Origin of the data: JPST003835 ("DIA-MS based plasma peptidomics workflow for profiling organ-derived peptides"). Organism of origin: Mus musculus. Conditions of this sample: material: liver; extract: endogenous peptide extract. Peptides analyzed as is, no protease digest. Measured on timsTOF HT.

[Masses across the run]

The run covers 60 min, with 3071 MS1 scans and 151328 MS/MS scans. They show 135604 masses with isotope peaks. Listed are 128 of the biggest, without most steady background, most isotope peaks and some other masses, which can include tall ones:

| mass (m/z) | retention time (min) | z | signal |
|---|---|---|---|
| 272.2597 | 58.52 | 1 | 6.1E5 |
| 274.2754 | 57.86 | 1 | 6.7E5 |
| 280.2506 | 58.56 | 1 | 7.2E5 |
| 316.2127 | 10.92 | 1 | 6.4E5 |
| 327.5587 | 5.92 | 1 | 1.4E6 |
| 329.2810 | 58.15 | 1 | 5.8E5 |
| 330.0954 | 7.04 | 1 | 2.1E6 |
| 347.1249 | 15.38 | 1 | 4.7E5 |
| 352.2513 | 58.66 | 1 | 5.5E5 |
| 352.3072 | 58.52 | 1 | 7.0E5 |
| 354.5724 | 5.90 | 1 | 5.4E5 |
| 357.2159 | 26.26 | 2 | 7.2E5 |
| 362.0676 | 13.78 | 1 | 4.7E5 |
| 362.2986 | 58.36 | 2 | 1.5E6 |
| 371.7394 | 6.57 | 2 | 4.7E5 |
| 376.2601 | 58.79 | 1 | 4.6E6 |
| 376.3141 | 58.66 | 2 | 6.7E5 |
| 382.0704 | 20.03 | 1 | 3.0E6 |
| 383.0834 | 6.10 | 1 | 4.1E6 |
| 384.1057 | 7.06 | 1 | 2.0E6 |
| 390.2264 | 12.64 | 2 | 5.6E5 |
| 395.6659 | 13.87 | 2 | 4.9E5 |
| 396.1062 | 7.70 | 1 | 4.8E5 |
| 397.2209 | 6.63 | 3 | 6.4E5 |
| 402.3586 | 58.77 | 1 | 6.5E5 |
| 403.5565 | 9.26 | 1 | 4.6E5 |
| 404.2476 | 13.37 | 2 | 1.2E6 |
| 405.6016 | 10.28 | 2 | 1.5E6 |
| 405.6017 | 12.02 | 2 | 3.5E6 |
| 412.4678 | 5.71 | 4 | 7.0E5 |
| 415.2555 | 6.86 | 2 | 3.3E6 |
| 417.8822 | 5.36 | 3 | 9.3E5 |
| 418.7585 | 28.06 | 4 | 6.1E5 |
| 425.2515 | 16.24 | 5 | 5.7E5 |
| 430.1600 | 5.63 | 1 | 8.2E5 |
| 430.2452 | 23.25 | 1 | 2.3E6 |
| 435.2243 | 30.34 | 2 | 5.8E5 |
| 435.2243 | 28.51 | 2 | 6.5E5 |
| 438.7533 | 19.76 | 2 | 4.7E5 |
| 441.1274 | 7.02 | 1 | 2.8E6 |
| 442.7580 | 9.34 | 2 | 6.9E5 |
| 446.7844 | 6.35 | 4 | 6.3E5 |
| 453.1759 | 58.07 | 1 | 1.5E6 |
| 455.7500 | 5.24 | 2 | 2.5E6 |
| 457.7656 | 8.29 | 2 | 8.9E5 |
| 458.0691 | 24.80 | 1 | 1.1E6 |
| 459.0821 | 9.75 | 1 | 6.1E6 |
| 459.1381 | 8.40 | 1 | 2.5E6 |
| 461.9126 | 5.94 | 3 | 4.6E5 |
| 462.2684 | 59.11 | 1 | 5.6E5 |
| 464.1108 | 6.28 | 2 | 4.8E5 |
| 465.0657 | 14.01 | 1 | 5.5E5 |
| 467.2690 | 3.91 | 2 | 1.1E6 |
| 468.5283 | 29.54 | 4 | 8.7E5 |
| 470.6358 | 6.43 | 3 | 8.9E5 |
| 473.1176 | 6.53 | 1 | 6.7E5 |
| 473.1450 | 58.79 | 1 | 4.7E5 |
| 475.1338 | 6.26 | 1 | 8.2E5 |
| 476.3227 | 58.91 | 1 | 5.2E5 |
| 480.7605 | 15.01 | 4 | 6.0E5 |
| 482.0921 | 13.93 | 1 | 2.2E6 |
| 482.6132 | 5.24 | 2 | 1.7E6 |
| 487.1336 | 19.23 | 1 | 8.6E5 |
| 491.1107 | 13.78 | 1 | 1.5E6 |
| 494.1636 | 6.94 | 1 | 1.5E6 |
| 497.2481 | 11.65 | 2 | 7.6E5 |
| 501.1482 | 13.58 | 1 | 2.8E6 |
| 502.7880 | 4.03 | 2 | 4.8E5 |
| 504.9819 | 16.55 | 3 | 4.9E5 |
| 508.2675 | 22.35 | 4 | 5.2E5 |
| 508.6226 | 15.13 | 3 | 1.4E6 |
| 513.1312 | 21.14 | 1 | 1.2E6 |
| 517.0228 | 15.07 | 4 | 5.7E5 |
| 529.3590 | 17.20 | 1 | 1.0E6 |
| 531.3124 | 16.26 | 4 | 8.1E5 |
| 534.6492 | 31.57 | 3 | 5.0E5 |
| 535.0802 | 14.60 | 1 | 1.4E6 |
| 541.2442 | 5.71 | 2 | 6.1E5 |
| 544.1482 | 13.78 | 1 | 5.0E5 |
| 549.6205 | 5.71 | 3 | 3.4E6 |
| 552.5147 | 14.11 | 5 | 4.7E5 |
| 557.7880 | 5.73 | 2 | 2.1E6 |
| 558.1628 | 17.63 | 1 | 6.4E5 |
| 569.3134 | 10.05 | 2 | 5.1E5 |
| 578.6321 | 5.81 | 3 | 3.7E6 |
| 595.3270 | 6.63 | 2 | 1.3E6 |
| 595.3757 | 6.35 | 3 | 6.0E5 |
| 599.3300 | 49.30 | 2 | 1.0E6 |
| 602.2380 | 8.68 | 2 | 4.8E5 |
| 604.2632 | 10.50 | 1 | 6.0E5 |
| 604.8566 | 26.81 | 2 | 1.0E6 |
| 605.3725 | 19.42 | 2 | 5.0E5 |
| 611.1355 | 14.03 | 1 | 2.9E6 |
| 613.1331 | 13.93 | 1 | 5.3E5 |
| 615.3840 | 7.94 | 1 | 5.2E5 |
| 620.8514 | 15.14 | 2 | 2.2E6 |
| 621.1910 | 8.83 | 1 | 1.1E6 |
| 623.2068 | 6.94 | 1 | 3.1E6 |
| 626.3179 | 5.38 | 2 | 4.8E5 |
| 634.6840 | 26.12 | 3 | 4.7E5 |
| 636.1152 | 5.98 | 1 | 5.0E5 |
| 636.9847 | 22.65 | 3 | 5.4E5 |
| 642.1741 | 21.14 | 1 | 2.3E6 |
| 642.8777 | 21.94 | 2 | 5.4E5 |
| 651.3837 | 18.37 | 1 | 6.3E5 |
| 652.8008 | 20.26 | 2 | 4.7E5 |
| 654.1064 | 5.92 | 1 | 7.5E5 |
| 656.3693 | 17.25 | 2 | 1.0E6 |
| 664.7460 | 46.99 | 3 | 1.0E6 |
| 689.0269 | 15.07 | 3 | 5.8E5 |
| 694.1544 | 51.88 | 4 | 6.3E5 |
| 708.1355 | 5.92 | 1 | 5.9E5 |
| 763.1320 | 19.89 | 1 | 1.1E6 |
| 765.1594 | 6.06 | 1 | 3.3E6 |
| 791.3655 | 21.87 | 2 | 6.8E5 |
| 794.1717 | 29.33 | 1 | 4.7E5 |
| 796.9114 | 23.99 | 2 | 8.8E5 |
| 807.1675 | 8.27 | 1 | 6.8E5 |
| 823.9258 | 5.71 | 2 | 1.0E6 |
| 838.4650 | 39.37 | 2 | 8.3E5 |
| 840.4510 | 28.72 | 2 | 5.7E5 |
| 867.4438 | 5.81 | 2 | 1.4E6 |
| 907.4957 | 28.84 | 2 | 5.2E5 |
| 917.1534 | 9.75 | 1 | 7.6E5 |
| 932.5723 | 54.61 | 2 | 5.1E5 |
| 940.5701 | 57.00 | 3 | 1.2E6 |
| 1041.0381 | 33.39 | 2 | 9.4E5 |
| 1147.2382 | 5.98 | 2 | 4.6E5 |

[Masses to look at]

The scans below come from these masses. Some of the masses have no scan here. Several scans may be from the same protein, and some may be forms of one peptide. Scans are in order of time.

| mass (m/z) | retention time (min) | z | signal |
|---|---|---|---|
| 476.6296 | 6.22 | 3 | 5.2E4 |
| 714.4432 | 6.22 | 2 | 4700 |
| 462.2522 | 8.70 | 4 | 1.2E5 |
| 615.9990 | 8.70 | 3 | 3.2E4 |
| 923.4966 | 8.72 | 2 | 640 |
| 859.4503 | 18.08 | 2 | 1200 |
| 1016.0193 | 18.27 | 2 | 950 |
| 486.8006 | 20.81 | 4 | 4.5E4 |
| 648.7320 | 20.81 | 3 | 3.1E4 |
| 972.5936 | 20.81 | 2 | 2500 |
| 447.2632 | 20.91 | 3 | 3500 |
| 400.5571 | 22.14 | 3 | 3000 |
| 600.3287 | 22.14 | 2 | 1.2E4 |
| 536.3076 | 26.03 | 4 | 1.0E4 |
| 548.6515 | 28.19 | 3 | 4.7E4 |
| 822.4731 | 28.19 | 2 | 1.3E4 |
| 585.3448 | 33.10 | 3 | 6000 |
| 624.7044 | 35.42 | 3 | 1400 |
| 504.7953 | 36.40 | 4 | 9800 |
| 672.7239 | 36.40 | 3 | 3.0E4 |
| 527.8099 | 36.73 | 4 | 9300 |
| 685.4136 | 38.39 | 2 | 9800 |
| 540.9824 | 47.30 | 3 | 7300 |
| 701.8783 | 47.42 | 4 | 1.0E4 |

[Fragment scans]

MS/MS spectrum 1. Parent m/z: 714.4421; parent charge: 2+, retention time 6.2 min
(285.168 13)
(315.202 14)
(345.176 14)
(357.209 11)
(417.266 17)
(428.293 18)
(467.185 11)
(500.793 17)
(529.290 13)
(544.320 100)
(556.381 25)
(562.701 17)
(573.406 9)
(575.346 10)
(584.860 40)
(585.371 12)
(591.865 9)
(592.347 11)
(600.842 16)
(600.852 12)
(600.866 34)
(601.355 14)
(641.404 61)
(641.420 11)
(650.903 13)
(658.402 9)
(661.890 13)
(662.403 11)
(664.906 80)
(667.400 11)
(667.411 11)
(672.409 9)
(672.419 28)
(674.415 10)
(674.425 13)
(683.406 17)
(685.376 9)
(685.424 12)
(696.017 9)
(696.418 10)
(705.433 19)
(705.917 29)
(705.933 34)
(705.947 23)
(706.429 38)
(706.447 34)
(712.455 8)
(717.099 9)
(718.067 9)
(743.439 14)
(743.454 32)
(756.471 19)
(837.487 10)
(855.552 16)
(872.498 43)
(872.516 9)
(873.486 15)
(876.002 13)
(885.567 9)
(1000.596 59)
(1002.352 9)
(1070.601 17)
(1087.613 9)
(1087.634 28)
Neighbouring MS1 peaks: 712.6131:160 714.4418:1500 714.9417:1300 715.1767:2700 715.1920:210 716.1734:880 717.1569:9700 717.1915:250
Sequence: VKLSKEAKQRLQ (firm, 99%)
Identified fragments:
* 544.320 = y4
* 672.419 = y5
* 743.454 = y6
* 872.498 = y7
* 1000.596 = y8
* 500.793 = y8^2+
* 1087.613 = y9
* 600.852 = y10^2+
* 664.906 = y11^2+
* 428.293 = b4
* 556.381 = b5
* 685.424 = b6
* 756.471 = b7
* 584.860 = b10^2+
* 641.404 = b11^2+
* 1070.601 = y9-17
* 592.347 = y10-17^2+
* 667.411 = b6-18
* 705.433 = precursor-18^2+
* 705.933 = precursor-17^2+
* 285.168 = int QR
* 345.176 = int SKE
* 601.355 = y10^2+ iso1
* 706.429 = precursor-17^2+ iso1

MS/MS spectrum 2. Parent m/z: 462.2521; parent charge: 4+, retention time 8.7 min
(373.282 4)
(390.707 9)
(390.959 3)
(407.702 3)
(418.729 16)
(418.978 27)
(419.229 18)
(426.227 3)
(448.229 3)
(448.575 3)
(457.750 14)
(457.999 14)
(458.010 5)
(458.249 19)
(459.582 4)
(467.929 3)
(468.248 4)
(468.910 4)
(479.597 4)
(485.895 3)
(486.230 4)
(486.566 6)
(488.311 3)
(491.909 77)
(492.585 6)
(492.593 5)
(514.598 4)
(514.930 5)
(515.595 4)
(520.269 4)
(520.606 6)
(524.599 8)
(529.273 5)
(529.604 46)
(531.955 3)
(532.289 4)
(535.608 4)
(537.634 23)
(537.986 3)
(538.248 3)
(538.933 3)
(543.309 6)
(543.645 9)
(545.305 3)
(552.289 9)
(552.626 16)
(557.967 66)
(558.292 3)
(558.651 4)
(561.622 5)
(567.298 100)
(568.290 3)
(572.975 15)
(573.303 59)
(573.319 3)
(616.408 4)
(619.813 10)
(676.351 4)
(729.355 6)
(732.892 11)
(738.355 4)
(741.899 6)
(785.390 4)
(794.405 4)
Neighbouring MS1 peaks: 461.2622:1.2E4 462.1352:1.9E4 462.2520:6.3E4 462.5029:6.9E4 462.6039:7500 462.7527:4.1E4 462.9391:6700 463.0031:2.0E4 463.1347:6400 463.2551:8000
Sequence: SMPRREGMERKDLLK (firm, 99%)
Identified fragments:
* 373.282 = y3
* 488.311 = y4
* 616.408 = y5
* 545.305 = y9^2+
* 543.309 = y13^3+
* 407.702 = b7^2+
* 491.909 = b12^3+
* 529.604 = b13^3+
* 567.298 = b14^3+
* 785.390 = b13-17^2+
* 457.750 = precursor-18^4+
* 457.999 = precursor-17^4+
* 529.273 = int ERKD
* 458.249 = precursor-17^4+ iso1
* 543.645 = y13^3+ iso1

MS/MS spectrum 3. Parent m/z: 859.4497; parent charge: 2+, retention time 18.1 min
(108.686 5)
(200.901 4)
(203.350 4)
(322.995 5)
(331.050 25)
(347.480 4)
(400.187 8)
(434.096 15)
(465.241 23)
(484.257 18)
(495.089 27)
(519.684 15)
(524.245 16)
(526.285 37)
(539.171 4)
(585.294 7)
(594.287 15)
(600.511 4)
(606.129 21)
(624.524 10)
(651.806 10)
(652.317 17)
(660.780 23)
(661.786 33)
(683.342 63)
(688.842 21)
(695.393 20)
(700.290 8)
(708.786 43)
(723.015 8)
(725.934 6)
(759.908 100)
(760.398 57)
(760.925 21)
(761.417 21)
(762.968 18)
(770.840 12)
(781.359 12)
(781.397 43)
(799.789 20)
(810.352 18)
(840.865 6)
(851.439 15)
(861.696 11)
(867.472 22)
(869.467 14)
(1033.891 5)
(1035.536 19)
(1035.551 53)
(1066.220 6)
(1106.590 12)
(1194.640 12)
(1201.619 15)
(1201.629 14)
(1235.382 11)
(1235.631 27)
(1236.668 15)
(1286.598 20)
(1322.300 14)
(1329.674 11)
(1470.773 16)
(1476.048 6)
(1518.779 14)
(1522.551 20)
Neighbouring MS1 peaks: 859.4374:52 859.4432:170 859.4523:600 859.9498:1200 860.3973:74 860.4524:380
Sequence: AQPSVEAPAPPRPTATQ (good, 90%)
Identified fragments:
* 867.472 = y8
* 1035.551 = y10
* 1106.590 = y11
* 1235.631 = y12
* 1518.779 = y15
* 759.908 = y15^2+
* 683.342 = b7
* 851.439 = b9
* 1201.629 = b12
* 1470.773 = b15
* 465.241 = b5-18
* 594.287 = b6-18

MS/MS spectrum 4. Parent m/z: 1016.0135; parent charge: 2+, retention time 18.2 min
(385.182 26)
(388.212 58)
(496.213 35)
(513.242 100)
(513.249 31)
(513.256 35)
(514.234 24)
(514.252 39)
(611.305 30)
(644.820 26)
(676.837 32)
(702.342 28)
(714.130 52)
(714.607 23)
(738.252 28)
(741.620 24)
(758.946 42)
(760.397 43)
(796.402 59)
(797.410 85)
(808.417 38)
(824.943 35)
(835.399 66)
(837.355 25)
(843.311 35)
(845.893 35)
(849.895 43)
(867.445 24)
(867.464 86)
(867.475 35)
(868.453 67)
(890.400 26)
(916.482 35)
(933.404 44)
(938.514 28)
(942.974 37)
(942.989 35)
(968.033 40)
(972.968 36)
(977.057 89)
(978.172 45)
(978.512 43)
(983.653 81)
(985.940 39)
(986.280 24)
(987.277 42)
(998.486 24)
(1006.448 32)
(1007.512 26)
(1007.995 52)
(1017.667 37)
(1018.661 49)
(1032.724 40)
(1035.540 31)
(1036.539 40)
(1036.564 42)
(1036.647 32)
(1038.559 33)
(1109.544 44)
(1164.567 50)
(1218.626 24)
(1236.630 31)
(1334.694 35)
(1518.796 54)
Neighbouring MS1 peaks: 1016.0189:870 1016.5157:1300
Against scan 3, the neutral mass is about 313.13 Da heavier. Shared peaks include scan 3's y8, y10 and y15. Shifted by that mass, divided by the ion's charge: scan 3's b9 to 1164.567 (b13 here), y15^2+ to 916.482 (y19^2+ here).
Sequence: AQGGAQPSVEAPAPPRPTATQ (good, 90%)
Identified fragments:
* 867.464 = y8
* 938.514 = y9
* 1035.540 = y10
* 1334.694 = y13
* 1518.796 = y15
* 916.482 = y19^2+
* 385.182 = b5
* 513.242 = b6
* 796.402 = b9
* 1164.567 = b13
* 942.989 = b20^2+
* 1218.626 = y12-17
* 496.213 = b6-17
* 797.410 = b17-18^2+
* 1007.512 = precursor-17^2+
* 1036.539 = y10 iso1

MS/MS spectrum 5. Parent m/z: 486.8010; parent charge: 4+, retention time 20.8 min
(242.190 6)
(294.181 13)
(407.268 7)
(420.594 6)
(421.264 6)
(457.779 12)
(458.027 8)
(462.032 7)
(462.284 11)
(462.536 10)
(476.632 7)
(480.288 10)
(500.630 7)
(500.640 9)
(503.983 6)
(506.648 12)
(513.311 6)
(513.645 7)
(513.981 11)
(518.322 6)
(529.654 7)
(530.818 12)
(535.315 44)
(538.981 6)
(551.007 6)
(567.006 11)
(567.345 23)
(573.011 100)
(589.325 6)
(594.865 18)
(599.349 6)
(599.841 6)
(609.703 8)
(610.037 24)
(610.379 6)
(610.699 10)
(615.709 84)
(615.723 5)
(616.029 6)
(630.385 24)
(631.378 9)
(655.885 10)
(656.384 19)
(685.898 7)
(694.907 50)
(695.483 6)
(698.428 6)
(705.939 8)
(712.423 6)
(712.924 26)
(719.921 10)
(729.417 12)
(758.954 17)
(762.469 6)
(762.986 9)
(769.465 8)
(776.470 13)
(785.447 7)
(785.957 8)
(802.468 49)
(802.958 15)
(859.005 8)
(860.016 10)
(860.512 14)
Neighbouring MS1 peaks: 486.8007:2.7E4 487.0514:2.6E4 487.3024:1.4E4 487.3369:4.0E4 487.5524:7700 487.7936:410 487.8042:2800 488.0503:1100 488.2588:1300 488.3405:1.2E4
Sequence: VKLSKEAKQRLQQLFK (firm, 99%)
Identified fragments:
* 294.181 = y2
* 407.268 = y3
* 776.470 = y6
* 530.818 = y8^2+
* 594.865 = y9^2+
* 630.385 = y10^2+
* 420.594 = y10^3+
* 694.907 = y11^2+
* 758.954 = y12^2+
* 802.468 = y13^2+
* 859.005 = y14^2+
* 573.011 = y14^3+
* 615.709 = y15^3+
* 462.032 = y15^4+
* 769.465 = b13^2+
* 513.311 = b13^3+
* 551.007 = b14^3+
* 685.898 = y11-18^2+
* 462.284 = y15^4+ iso1
* 462.536 = y15^4+ iso2
* 513.645 = b13^3+ iso1
* 513.981 = b13^3+ iso2

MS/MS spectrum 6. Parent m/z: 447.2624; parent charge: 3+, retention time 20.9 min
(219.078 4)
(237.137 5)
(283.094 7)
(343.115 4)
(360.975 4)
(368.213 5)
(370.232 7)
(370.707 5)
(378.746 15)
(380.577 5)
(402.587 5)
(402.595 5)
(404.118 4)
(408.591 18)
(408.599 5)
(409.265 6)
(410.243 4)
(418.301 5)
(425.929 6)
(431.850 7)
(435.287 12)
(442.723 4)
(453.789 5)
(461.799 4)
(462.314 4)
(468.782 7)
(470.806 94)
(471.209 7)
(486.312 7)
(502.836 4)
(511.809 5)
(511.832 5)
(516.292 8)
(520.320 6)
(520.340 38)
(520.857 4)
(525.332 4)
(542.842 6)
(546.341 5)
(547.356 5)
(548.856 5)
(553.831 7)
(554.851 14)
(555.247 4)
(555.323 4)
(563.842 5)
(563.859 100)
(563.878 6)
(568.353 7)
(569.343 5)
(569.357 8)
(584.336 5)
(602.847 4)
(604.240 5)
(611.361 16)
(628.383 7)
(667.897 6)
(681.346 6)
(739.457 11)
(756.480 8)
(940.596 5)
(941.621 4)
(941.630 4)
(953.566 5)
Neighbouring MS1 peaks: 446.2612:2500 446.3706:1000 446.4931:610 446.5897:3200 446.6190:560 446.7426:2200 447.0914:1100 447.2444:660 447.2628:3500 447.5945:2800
Sequence: CAGAPALPLRSKR (firm, 98%)
Identified fragments:
* 546.341 = y4
* 756.480 = y6
* 378.746 = y6^2+
* 435.287 = y7^2+
* 940.596 = y8
* 470.806 = y8^2+
* 554.851 = y10^2+
* 471.209 = b6
* 681.346 = b8
* 739.457 = y6-17
* 370.232 = y6-17^2+
* 461.799 = y8-18^2+

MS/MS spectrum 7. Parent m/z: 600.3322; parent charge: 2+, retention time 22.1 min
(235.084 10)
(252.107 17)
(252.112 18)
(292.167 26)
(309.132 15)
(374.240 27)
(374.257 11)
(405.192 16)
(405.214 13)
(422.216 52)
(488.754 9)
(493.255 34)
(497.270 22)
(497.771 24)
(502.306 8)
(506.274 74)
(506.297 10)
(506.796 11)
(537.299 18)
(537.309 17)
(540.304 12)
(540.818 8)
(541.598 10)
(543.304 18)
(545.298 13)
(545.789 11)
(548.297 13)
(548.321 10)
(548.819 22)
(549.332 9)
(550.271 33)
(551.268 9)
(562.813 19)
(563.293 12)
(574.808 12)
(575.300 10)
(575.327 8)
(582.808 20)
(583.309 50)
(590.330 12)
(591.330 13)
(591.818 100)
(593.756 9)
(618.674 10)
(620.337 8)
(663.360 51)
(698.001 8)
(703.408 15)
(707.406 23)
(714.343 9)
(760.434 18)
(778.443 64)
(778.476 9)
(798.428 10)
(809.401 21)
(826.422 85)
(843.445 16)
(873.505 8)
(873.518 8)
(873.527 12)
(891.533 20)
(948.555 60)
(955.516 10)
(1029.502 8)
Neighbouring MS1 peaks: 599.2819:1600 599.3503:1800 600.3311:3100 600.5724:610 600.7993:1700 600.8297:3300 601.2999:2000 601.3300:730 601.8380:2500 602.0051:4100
Sequence: NHGIAGLYKGLG (firm, 99%)
Identified fragments:
* 374.240 = y4
* 537.299 = y5
* 707.406 = y7
* 778.443 = y8
* 891.533 = y9
* 948.555 = y10
* 543.304 = y11^2+
* 252.107 = b2
* 309.132 = b3
* 422.216 = b4
* 493.255 = b5
* 550.271 = b6
* 663.360 = b7
* 826.422 = b8
* 506.274 = b10^2+
* 562.813 = b11^2+
* 235.084 = b2-17
* 405.192 = b4-17
* 809.401 = b8-17
* 497.270 = b10-18^2+
* 798.428 = a8
* 591.330 = precursor-18^2+
* 591.818 = precursor-17^2+
* 292.167 = int YK
* 405.214 = int AGLY
* 497.771 = b10-18^2+ iso1

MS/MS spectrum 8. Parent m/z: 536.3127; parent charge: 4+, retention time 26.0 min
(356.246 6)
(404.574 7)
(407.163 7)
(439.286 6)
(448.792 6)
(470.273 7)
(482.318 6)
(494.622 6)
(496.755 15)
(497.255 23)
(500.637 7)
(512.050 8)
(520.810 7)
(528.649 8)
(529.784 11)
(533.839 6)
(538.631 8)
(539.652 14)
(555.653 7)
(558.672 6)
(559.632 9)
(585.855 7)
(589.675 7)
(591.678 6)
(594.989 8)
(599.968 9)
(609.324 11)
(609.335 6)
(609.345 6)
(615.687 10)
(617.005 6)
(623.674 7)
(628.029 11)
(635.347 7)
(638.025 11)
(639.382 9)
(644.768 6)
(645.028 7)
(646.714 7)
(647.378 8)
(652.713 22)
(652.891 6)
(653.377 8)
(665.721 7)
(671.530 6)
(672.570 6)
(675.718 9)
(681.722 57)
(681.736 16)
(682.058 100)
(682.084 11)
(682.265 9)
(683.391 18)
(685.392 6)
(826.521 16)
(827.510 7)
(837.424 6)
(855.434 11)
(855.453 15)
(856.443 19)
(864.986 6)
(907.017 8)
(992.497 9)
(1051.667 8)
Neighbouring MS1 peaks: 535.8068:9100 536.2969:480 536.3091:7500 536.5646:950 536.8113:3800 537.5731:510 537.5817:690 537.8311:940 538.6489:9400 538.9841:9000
Sequence: VSLERKLVPKHGDRFFTI (good, 90%)
Identified fragments:
* 683.391 = y5
* 855.434 = y7
* 992.497 = y8
* 496.755 = y8^2+
* 609.324 = y10^2+
* 652.713 = y16^3+
* 681.722 = y17^3+
* 826.521 = b7
* 837.424 = y7-18
* 682.058 = y17^3+ iso1

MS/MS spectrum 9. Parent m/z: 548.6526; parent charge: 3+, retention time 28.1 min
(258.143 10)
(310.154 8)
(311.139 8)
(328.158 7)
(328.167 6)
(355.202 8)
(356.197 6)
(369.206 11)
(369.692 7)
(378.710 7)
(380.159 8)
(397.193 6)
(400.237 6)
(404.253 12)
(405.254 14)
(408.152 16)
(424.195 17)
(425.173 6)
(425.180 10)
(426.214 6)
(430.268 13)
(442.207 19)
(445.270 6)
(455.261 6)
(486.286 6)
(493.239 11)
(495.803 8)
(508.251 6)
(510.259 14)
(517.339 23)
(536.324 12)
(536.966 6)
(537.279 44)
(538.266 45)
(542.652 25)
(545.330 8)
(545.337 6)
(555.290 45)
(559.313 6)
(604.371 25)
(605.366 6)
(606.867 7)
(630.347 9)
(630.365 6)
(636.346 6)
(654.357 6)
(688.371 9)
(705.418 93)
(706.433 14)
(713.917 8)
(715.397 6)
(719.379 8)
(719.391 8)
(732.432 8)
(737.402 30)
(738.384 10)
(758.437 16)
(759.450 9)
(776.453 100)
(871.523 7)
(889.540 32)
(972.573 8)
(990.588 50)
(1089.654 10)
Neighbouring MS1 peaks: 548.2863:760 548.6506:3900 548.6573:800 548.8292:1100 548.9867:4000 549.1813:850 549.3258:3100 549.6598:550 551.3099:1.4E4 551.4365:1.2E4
Sequence: QAQNIVTLATSIKEK (firm, 99%)
Identified fragments:
* 404.253 = y3
* 517.339 = y4
* 604.371 = y5
* 705.418 = y6
* 776.453 = y7
* 889.540 = y8
* 445.270 = y8^2+
* 990.588 = y9
* 495.803 = y9^2+
* 1089.654 = y10
* 545.330 = y10^2+
* 758.437 = y14^2+
* 328.158 = b3
* 442.207 = b4
* 555.290 = b5
* 654.357 = b6
* 258.143 = y2-18
* 871.523 = y8-18
* 972.573 = y9-18
* 536.324 = y10-18^2+
* 713.917 = y13-18^2+
* 310.154 = b3-18
* 311.139 = b3-17
* 424.195 = b4-18
* 425.180 = b4-17
* 537.279 = b5-18
* 538.266 = b5-17
* 636.346 = b6-18
* 737.402 = b7-18
* 738.384 = b7-17
* 542.652 = precursor-18^3+
* 430.268 = int TSIK
* 455.261 = int QNIV

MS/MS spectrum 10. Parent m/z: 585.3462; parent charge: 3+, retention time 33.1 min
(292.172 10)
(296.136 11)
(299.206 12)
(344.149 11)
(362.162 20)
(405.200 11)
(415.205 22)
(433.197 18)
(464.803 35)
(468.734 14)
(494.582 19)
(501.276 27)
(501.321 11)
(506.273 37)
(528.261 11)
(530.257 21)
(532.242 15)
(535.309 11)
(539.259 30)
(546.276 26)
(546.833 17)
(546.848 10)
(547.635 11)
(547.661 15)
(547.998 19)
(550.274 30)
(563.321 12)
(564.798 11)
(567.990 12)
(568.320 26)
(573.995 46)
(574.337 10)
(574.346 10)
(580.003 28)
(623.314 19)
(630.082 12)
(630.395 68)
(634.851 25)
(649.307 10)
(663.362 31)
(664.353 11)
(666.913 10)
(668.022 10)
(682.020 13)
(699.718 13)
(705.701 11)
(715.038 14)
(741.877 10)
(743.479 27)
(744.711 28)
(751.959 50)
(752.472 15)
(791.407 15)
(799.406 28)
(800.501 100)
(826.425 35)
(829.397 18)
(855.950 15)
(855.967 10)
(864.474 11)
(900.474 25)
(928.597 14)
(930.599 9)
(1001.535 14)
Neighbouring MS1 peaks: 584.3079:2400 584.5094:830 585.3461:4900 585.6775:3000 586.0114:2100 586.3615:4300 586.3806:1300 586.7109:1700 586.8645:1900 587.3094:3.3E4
Relative to scan 7, this peptide measures about 554.37 Da heavier. Recurring here: that scan's b6, b7, b8 and b10^2+. Shifted by that mass: scan 7's y4 to 928.597 (y9 here).
Sequence: NHGIAGLYKGLGATLLR (firm, 99%)
Identified fragments:
* 630.395 = y6
* 743.479 = y7
* 800.501 = y8
* 928.597 = y9
* 464.803 = y9^2+
* 751.959 = y15^2+
* 550.274 = b6
* 663.362 = b7
* 826.425 = b8
* 506.273 = b10^2+
* 405.200 = b8-17^2+
* 299.206 = int KGL

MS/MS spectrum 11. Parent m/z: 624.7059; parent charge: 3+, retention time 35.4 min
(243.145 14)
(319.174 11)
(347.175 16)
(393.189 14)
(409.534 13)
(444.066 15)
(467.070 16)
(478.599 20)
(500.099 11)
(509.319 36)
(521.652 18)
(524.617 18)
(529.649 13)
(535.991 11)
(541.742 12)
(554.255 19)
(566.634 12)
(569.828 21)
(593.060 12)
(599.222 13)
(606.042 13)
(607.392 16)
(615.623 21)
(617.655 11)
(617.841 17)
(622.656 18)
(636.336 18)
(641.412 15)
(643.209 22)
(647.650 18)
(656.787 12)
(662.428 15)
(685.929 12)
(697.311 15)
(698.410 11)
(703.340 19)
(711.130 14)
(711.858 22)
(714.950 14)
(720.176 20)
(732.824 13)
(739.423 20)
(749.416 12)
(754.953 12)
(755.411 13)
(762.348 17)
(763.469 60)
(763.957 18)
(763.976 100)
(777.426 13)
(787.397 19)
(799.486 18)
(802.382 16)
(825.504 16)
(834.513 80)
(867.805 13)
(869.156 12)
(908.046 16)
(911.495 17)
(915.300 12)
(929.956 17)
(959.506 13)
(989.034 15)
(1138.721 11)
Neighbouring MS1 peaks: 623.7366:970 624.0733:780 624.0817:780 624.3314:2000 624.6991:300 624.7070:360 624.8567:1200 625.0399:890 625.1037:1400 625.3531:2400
Sequence: GFAAPFFIVRHQLLKK (good, 90%)
Identified fragments:
* 641.412 = y10^2+
* 714.950 = y11^2+
* 763.469 = y12^2+
* 834.513 = y14^2+
* 908.046 = y15^2+
* 347.175 = b4
* 754.953 = y12-17^2+
* 763.976 = y12^2+ iso1

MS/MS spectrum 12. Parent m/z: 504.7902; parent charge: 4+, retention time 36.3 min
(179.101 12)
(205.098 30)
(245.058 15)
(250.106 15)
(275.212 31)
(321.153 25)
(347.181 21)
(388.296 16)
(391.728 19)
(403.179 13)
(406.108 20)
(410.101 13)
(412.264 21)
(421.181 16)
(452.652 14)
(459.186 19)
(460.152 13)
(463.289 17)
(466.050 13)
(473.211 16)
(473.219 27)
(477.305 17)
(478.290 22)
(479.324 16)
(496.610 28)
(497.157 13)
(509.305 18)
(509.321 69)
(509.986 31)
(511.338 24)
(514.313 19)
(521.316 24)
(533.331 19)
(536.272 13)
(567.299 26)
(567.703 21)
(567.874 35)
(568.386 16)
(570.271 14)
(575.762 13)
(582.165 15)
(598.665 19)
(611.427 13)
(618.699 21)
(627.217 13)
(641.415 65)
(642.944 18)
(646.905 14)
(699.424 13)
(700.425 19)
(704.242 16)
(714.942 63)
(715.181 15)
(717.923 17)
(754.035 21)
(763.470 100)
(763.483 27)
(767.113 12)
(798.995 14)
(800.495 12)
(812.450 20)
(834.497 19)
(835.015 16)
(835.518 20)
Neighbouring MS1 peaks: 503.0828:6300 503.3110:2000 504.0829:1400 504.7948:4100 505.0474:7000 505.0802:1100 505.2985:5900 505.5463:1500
Relative to scan 11, the neutral mass is about 144.04 Da heavier. The peaks in common include scan 11's y10^2+, y11^2+, y12^2+ and y14^2+.
Sequence: GSGFAAPFFIVRHQLLKK (good, 90%)
Identified fragments:
* 275.212 = y2
* 388.296 = y3
* 511.338 = y8^2+
* 567.874 = y9^2+
* 641.415 = y10^2+
* 714.942 = y11^2+
* 763.470 = y12^2+
* 509.321 = y12^3+
* 798.995 = y13^2+
* 834.497 = y14^2+
* 473.211 = b6-18
* 570.271 = b7-18

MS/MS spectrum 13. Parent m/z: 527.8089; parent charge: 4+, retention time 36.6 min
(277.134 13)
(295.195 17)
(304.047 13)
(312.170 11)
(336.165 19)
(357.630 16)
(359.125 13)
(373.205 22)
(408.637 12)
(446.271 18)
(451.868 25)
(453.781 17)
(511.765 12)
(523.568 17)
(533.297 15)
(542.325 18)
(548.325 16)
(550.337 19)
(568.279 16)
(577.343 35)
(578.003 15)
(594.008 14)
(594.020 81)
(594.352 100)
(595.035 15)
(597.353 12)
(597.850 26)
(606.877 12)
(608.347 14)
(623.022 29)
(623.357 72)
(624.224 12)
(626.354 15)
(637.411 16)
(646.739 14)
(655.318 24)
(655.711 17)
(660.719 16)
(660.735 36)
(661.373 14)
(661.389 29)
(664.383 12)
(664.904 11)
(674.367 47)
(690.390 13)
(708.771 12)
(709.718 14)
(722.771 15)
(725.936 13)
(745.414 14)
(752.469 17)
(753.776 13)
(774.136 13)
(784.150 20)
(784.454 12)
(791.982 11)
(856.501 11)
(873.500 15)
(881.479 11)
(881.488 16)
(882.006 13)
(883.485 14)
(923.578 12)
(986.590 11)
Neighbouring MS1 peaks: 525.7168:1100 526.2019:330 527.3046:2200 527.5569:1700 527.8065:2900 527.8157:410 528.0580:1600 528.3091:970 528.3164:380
Sequence: GALSPGRAADLLLKAFKSRH (firm, 99%)
Identified fragments:
* 674.367 = y5
* 745.414 = y6
* 373.205 = y6^2+
* 873.500 = y7
* 986.590 = y8
* 550.337 = y9^2+
* 606.877 = y10^2+
* 664.383 = y11^2+
* 594.020 = y16^3+
* 623.022 = y17^3+
* 660.719 = y18^3+
* 882.006 = y16-17^2+
* 568.279 = int PGRAAD
* 594.352 = y16^3+ iso1

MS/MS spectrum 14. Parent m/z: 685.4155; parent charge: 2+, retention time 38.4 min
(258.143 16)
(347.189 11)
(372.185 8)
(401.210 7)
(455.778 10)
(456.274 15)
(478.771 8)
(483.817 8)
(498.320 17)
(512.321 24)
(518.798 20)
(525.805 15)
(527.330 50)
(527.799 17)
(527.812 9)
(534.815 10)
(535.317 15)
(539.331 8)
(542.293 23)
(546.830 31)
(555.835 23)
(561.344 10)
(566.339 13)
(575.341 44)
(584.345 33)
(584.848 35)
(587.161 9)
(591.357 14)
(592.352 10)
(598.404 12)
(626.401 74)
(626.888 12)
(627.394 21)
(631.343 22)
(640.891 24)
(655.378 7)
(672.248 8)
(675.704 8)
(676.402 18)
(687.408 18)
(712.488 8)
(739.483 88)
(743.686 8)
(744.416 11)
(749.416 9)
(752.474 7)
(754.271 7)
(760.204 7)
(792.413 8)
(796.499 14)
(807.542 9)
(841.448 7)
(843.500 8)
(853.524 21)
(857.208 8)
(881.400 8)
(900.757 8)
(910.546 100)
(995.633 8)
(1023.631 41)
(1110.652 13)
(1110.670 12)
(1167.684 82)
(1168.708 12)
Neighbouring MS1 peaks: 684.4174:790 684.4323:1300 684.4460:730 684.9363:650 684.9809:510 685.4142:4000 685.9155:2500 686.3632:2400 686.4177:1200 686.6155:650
Sequence: GRTVIVLGGGISGLA (firm, 99%)
Identified fragments:
* 347.189 = y4
* 631.343 = y8
* 744.416 = y9
* 843.500 = y10
* 527.330 = b5
* 626.401 = b6
* 739.483 = b7
* 796.499 = b8
* 853.524 = b9
* 910.546 = b10
* 455.778 = b10^2+
* 1023.631 = b11
* 512.321 = b11^2+
* 1110.670 = b12
* 555.835 = b12^2+
* 1167.684 = b13
* 584.345 = b13^2+
* 640.891 = b14^2+
* 546.830 = b12-18^2+
* 575.341 = b13-18^2+
* 598.404 = a6
* 995.633 = a11
* 676.402 = precursor-18^2+
* 258.143 = int GIS
* 584.848 = b13^2+ iso1

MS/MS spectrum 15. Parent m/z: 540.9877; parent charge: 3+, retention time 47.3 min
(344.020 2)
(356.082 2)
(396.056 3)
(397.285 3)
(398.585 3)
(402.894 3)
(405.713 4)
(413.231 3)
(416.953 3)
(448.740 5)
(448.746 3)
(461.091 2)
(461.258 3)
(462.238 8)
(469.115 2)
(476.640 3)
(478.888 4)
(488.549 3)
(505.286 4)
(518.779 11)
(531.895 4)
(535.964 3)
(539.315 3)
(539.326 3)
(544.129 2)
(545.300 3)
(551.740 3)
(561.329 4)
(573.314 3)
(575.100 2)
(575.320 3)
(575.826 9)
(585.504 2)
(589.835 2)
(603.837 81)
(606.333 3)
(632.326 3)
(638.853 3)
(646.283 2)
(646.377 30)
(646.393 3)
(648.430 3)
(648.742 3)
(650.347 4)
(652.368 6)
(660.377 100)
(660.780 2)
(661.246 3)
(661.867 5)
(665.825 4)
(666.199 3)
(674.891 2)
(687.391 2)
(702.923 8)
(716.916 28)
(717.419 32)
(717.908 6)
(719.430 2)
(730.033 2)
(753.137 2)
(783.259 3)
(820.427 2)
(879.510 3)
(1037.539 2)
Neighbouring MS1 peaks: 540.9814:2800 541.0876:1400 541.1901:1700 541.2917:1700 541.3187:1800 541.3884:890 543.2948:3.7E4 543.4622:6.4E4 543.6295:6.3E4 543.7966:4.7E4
Sequence: AEQTHRSILLGLLLG (good, 90%)
Identified fragments:
* 462.238 = b8^2+
* 518.779 = b9^2+
* 575.320 = b10^2+
* 603.837 = b11^2+
* 660.377 = b12^2+
* 716.916 = b13^2+
* 717.419 = b13^2+ iso1

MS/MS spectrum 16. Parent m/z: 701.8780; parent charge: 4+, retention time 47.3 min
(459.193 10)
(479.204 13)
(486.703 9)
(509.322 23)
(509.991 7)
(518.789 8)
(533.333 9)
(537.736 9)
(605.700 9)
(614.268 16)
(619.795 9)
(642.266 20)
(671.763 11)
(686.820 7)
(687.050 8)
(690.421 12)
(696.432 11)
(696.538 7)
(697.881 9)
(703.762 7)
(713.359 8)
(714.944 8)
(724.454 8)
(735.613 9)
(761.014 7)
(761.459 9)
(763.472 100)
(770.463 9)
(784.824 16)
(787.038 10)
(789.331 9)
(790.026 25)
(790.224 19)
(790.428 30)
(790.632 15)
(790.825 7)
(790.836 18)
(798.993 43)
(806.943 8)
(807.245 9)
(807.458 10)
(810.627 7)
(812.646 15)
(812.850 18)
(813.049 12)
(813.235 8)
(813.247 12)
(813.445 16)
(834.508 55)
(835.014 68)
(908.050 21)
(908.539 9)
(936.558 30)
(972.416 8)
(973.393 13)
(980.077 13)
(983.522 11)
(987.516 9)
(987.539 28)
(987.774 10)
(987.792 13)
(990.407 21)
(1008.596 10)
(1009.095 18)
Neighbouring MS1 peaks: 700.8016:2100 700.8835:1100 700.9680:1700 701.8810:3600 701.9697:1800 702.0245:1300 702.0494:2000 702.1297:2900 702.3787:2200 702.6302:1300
Compared with scan 12, this peptide measures about 788.35 Da heavier. Recurring here: that scan's y11^2+, y12^2+, y12^3+, y13^2+ and y14^2+.
Sequence: M[Oxidation]MTVYFGSGFAAPFFIVRHQLLKK (tentative, 60%); alternatively MM[Oxidation]TVYFGSGFAAPFFIVRHQLLKK (speculative, 30%)
Identified fragments, assuming the first:
* 714.944 = y11^2+
* 763.472 = y12^2+
* 509.322 = y12^3+
* 798.993 = y13^2+
* 834.508 = y14^2+
* 908.050 = y15^2+
* 605.700 = y15^3+
* 936.558 = y16^2+
* 980.077 = y17^2+
* 1008.596 = y18^2+
* 479.204 = b4
* 642.266 = b5
* 789.331 = b6
* 990.407 = b9
* 614.268 = a5
* 835.014 = y14^2+ iso1
* 1009.095 = y18^2+ iso1

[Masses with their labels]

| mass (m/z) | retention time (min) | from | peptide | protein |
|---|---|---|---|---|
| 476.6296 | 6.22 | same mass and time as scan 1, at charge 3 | VKLSKEAKQRLQ | Tomm7 |
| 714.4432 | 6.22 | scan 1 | VKLSKEAKQRLQ | Tomm7 |
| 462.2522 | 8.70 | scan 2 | SMPRREGMERKDLLK | Mdh1 |
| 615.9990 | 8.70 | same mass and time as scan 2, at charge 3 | SMPRREGMERKDLLK | Mdh1 |
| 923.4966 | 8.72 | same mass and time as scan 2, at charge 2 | SMPRREGMERKDLLK | Mdh1 |
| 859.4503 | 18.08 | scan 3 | AQPSVEAPAPPRPTATQ | Slc25a22 |
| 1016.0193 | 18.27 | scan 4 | AQGGAQPSVEAPAPPRPTATQ | Slc25a22 |
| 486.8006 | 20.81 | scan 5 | VKLSKEAKQRLQQLFK | Tomm7 |
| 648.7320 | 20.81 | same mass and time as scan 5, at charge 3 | VKLSKEAKQRLQQLFK | Tomm7 |
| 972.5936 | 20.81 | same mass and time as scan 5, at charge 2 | VKLSKEAKQRLQQLFK | Tomm7 |
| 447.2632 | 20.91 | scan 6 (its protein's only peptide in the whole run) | CAGAPALPLRSKR | Uncharacterized protein (Q8K1Z2) (rests on one peptide) |
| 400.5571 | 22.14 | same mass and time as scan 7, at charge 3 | NHGIAGLYKGLG | Slc25a22 |
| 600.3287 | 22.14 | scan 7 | NHGIAGLYKGLG | Slc25a22 |
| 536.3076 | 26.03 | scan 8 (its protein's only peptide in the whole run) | VSLERKLVPKHGDRFFTI | Nat2 (rests on one peptide) |
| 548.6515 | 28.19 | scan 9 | QAQNIVTLATSIKEK | Clybl |
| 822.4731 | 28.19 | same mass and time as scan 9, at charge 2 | QAQNIVTLATSIKEK | Clybl |
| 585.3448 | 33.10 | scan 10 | NHGIAGLYKGLGATLLR | Slc25a22 |
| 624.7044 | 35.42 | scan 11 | GFAAPFFIVRHQLLKK | Cox7c |
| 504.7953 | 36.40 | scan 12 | GSGFAAPFFIVRHQLLKK | Cox7c |
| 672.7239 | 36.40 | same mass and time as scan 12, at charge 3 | GSGFAAPFFIVRHQLLKK | Cox7c |
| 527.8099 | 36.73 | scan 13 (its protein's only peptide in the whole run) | GALSPGRAADLLLKAFKSRH | Mmaa (rests on one peptide) |
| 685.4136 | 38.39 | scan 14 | GRTVIVLGGGISGLA | Ppox |
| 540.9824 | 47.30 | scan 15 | AEQTHRSILLGLLLG | Ppox |
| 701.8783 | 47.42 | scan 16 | M[Oxidation]MTVYFGSGFAAPFFIVRHQLLKK (site uncertain) | Cox7c |

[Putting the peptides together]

- Scans 1 and 5: 2 peptides of Mitochondrial import receptor subunit TOM7 homolog (Tomm7, Q9D173). These scans cover residues 2-17 of its 55 residues.
- Scans 3, 4, 7 and 10: 4 peptides of Mitochondrial glutamate carrier 1 (Slc25a22, Q9D6M3). These scans cover residues 152-172 and 180-196 of its 323 residues.
- Scans 11, 12 and 16: 3 peptides of Cytochrome c oxidase subunit 7C, mitochondrial (Cox7c, P17665). These scans cover residues 40-63 of its 63 residues.
- Scans 14 and 15: 2 peptides of Protoporphyrinogen oxidase (Ppox, P51175). These scans cover residues 2-16 and 190-204 of its 477 residues.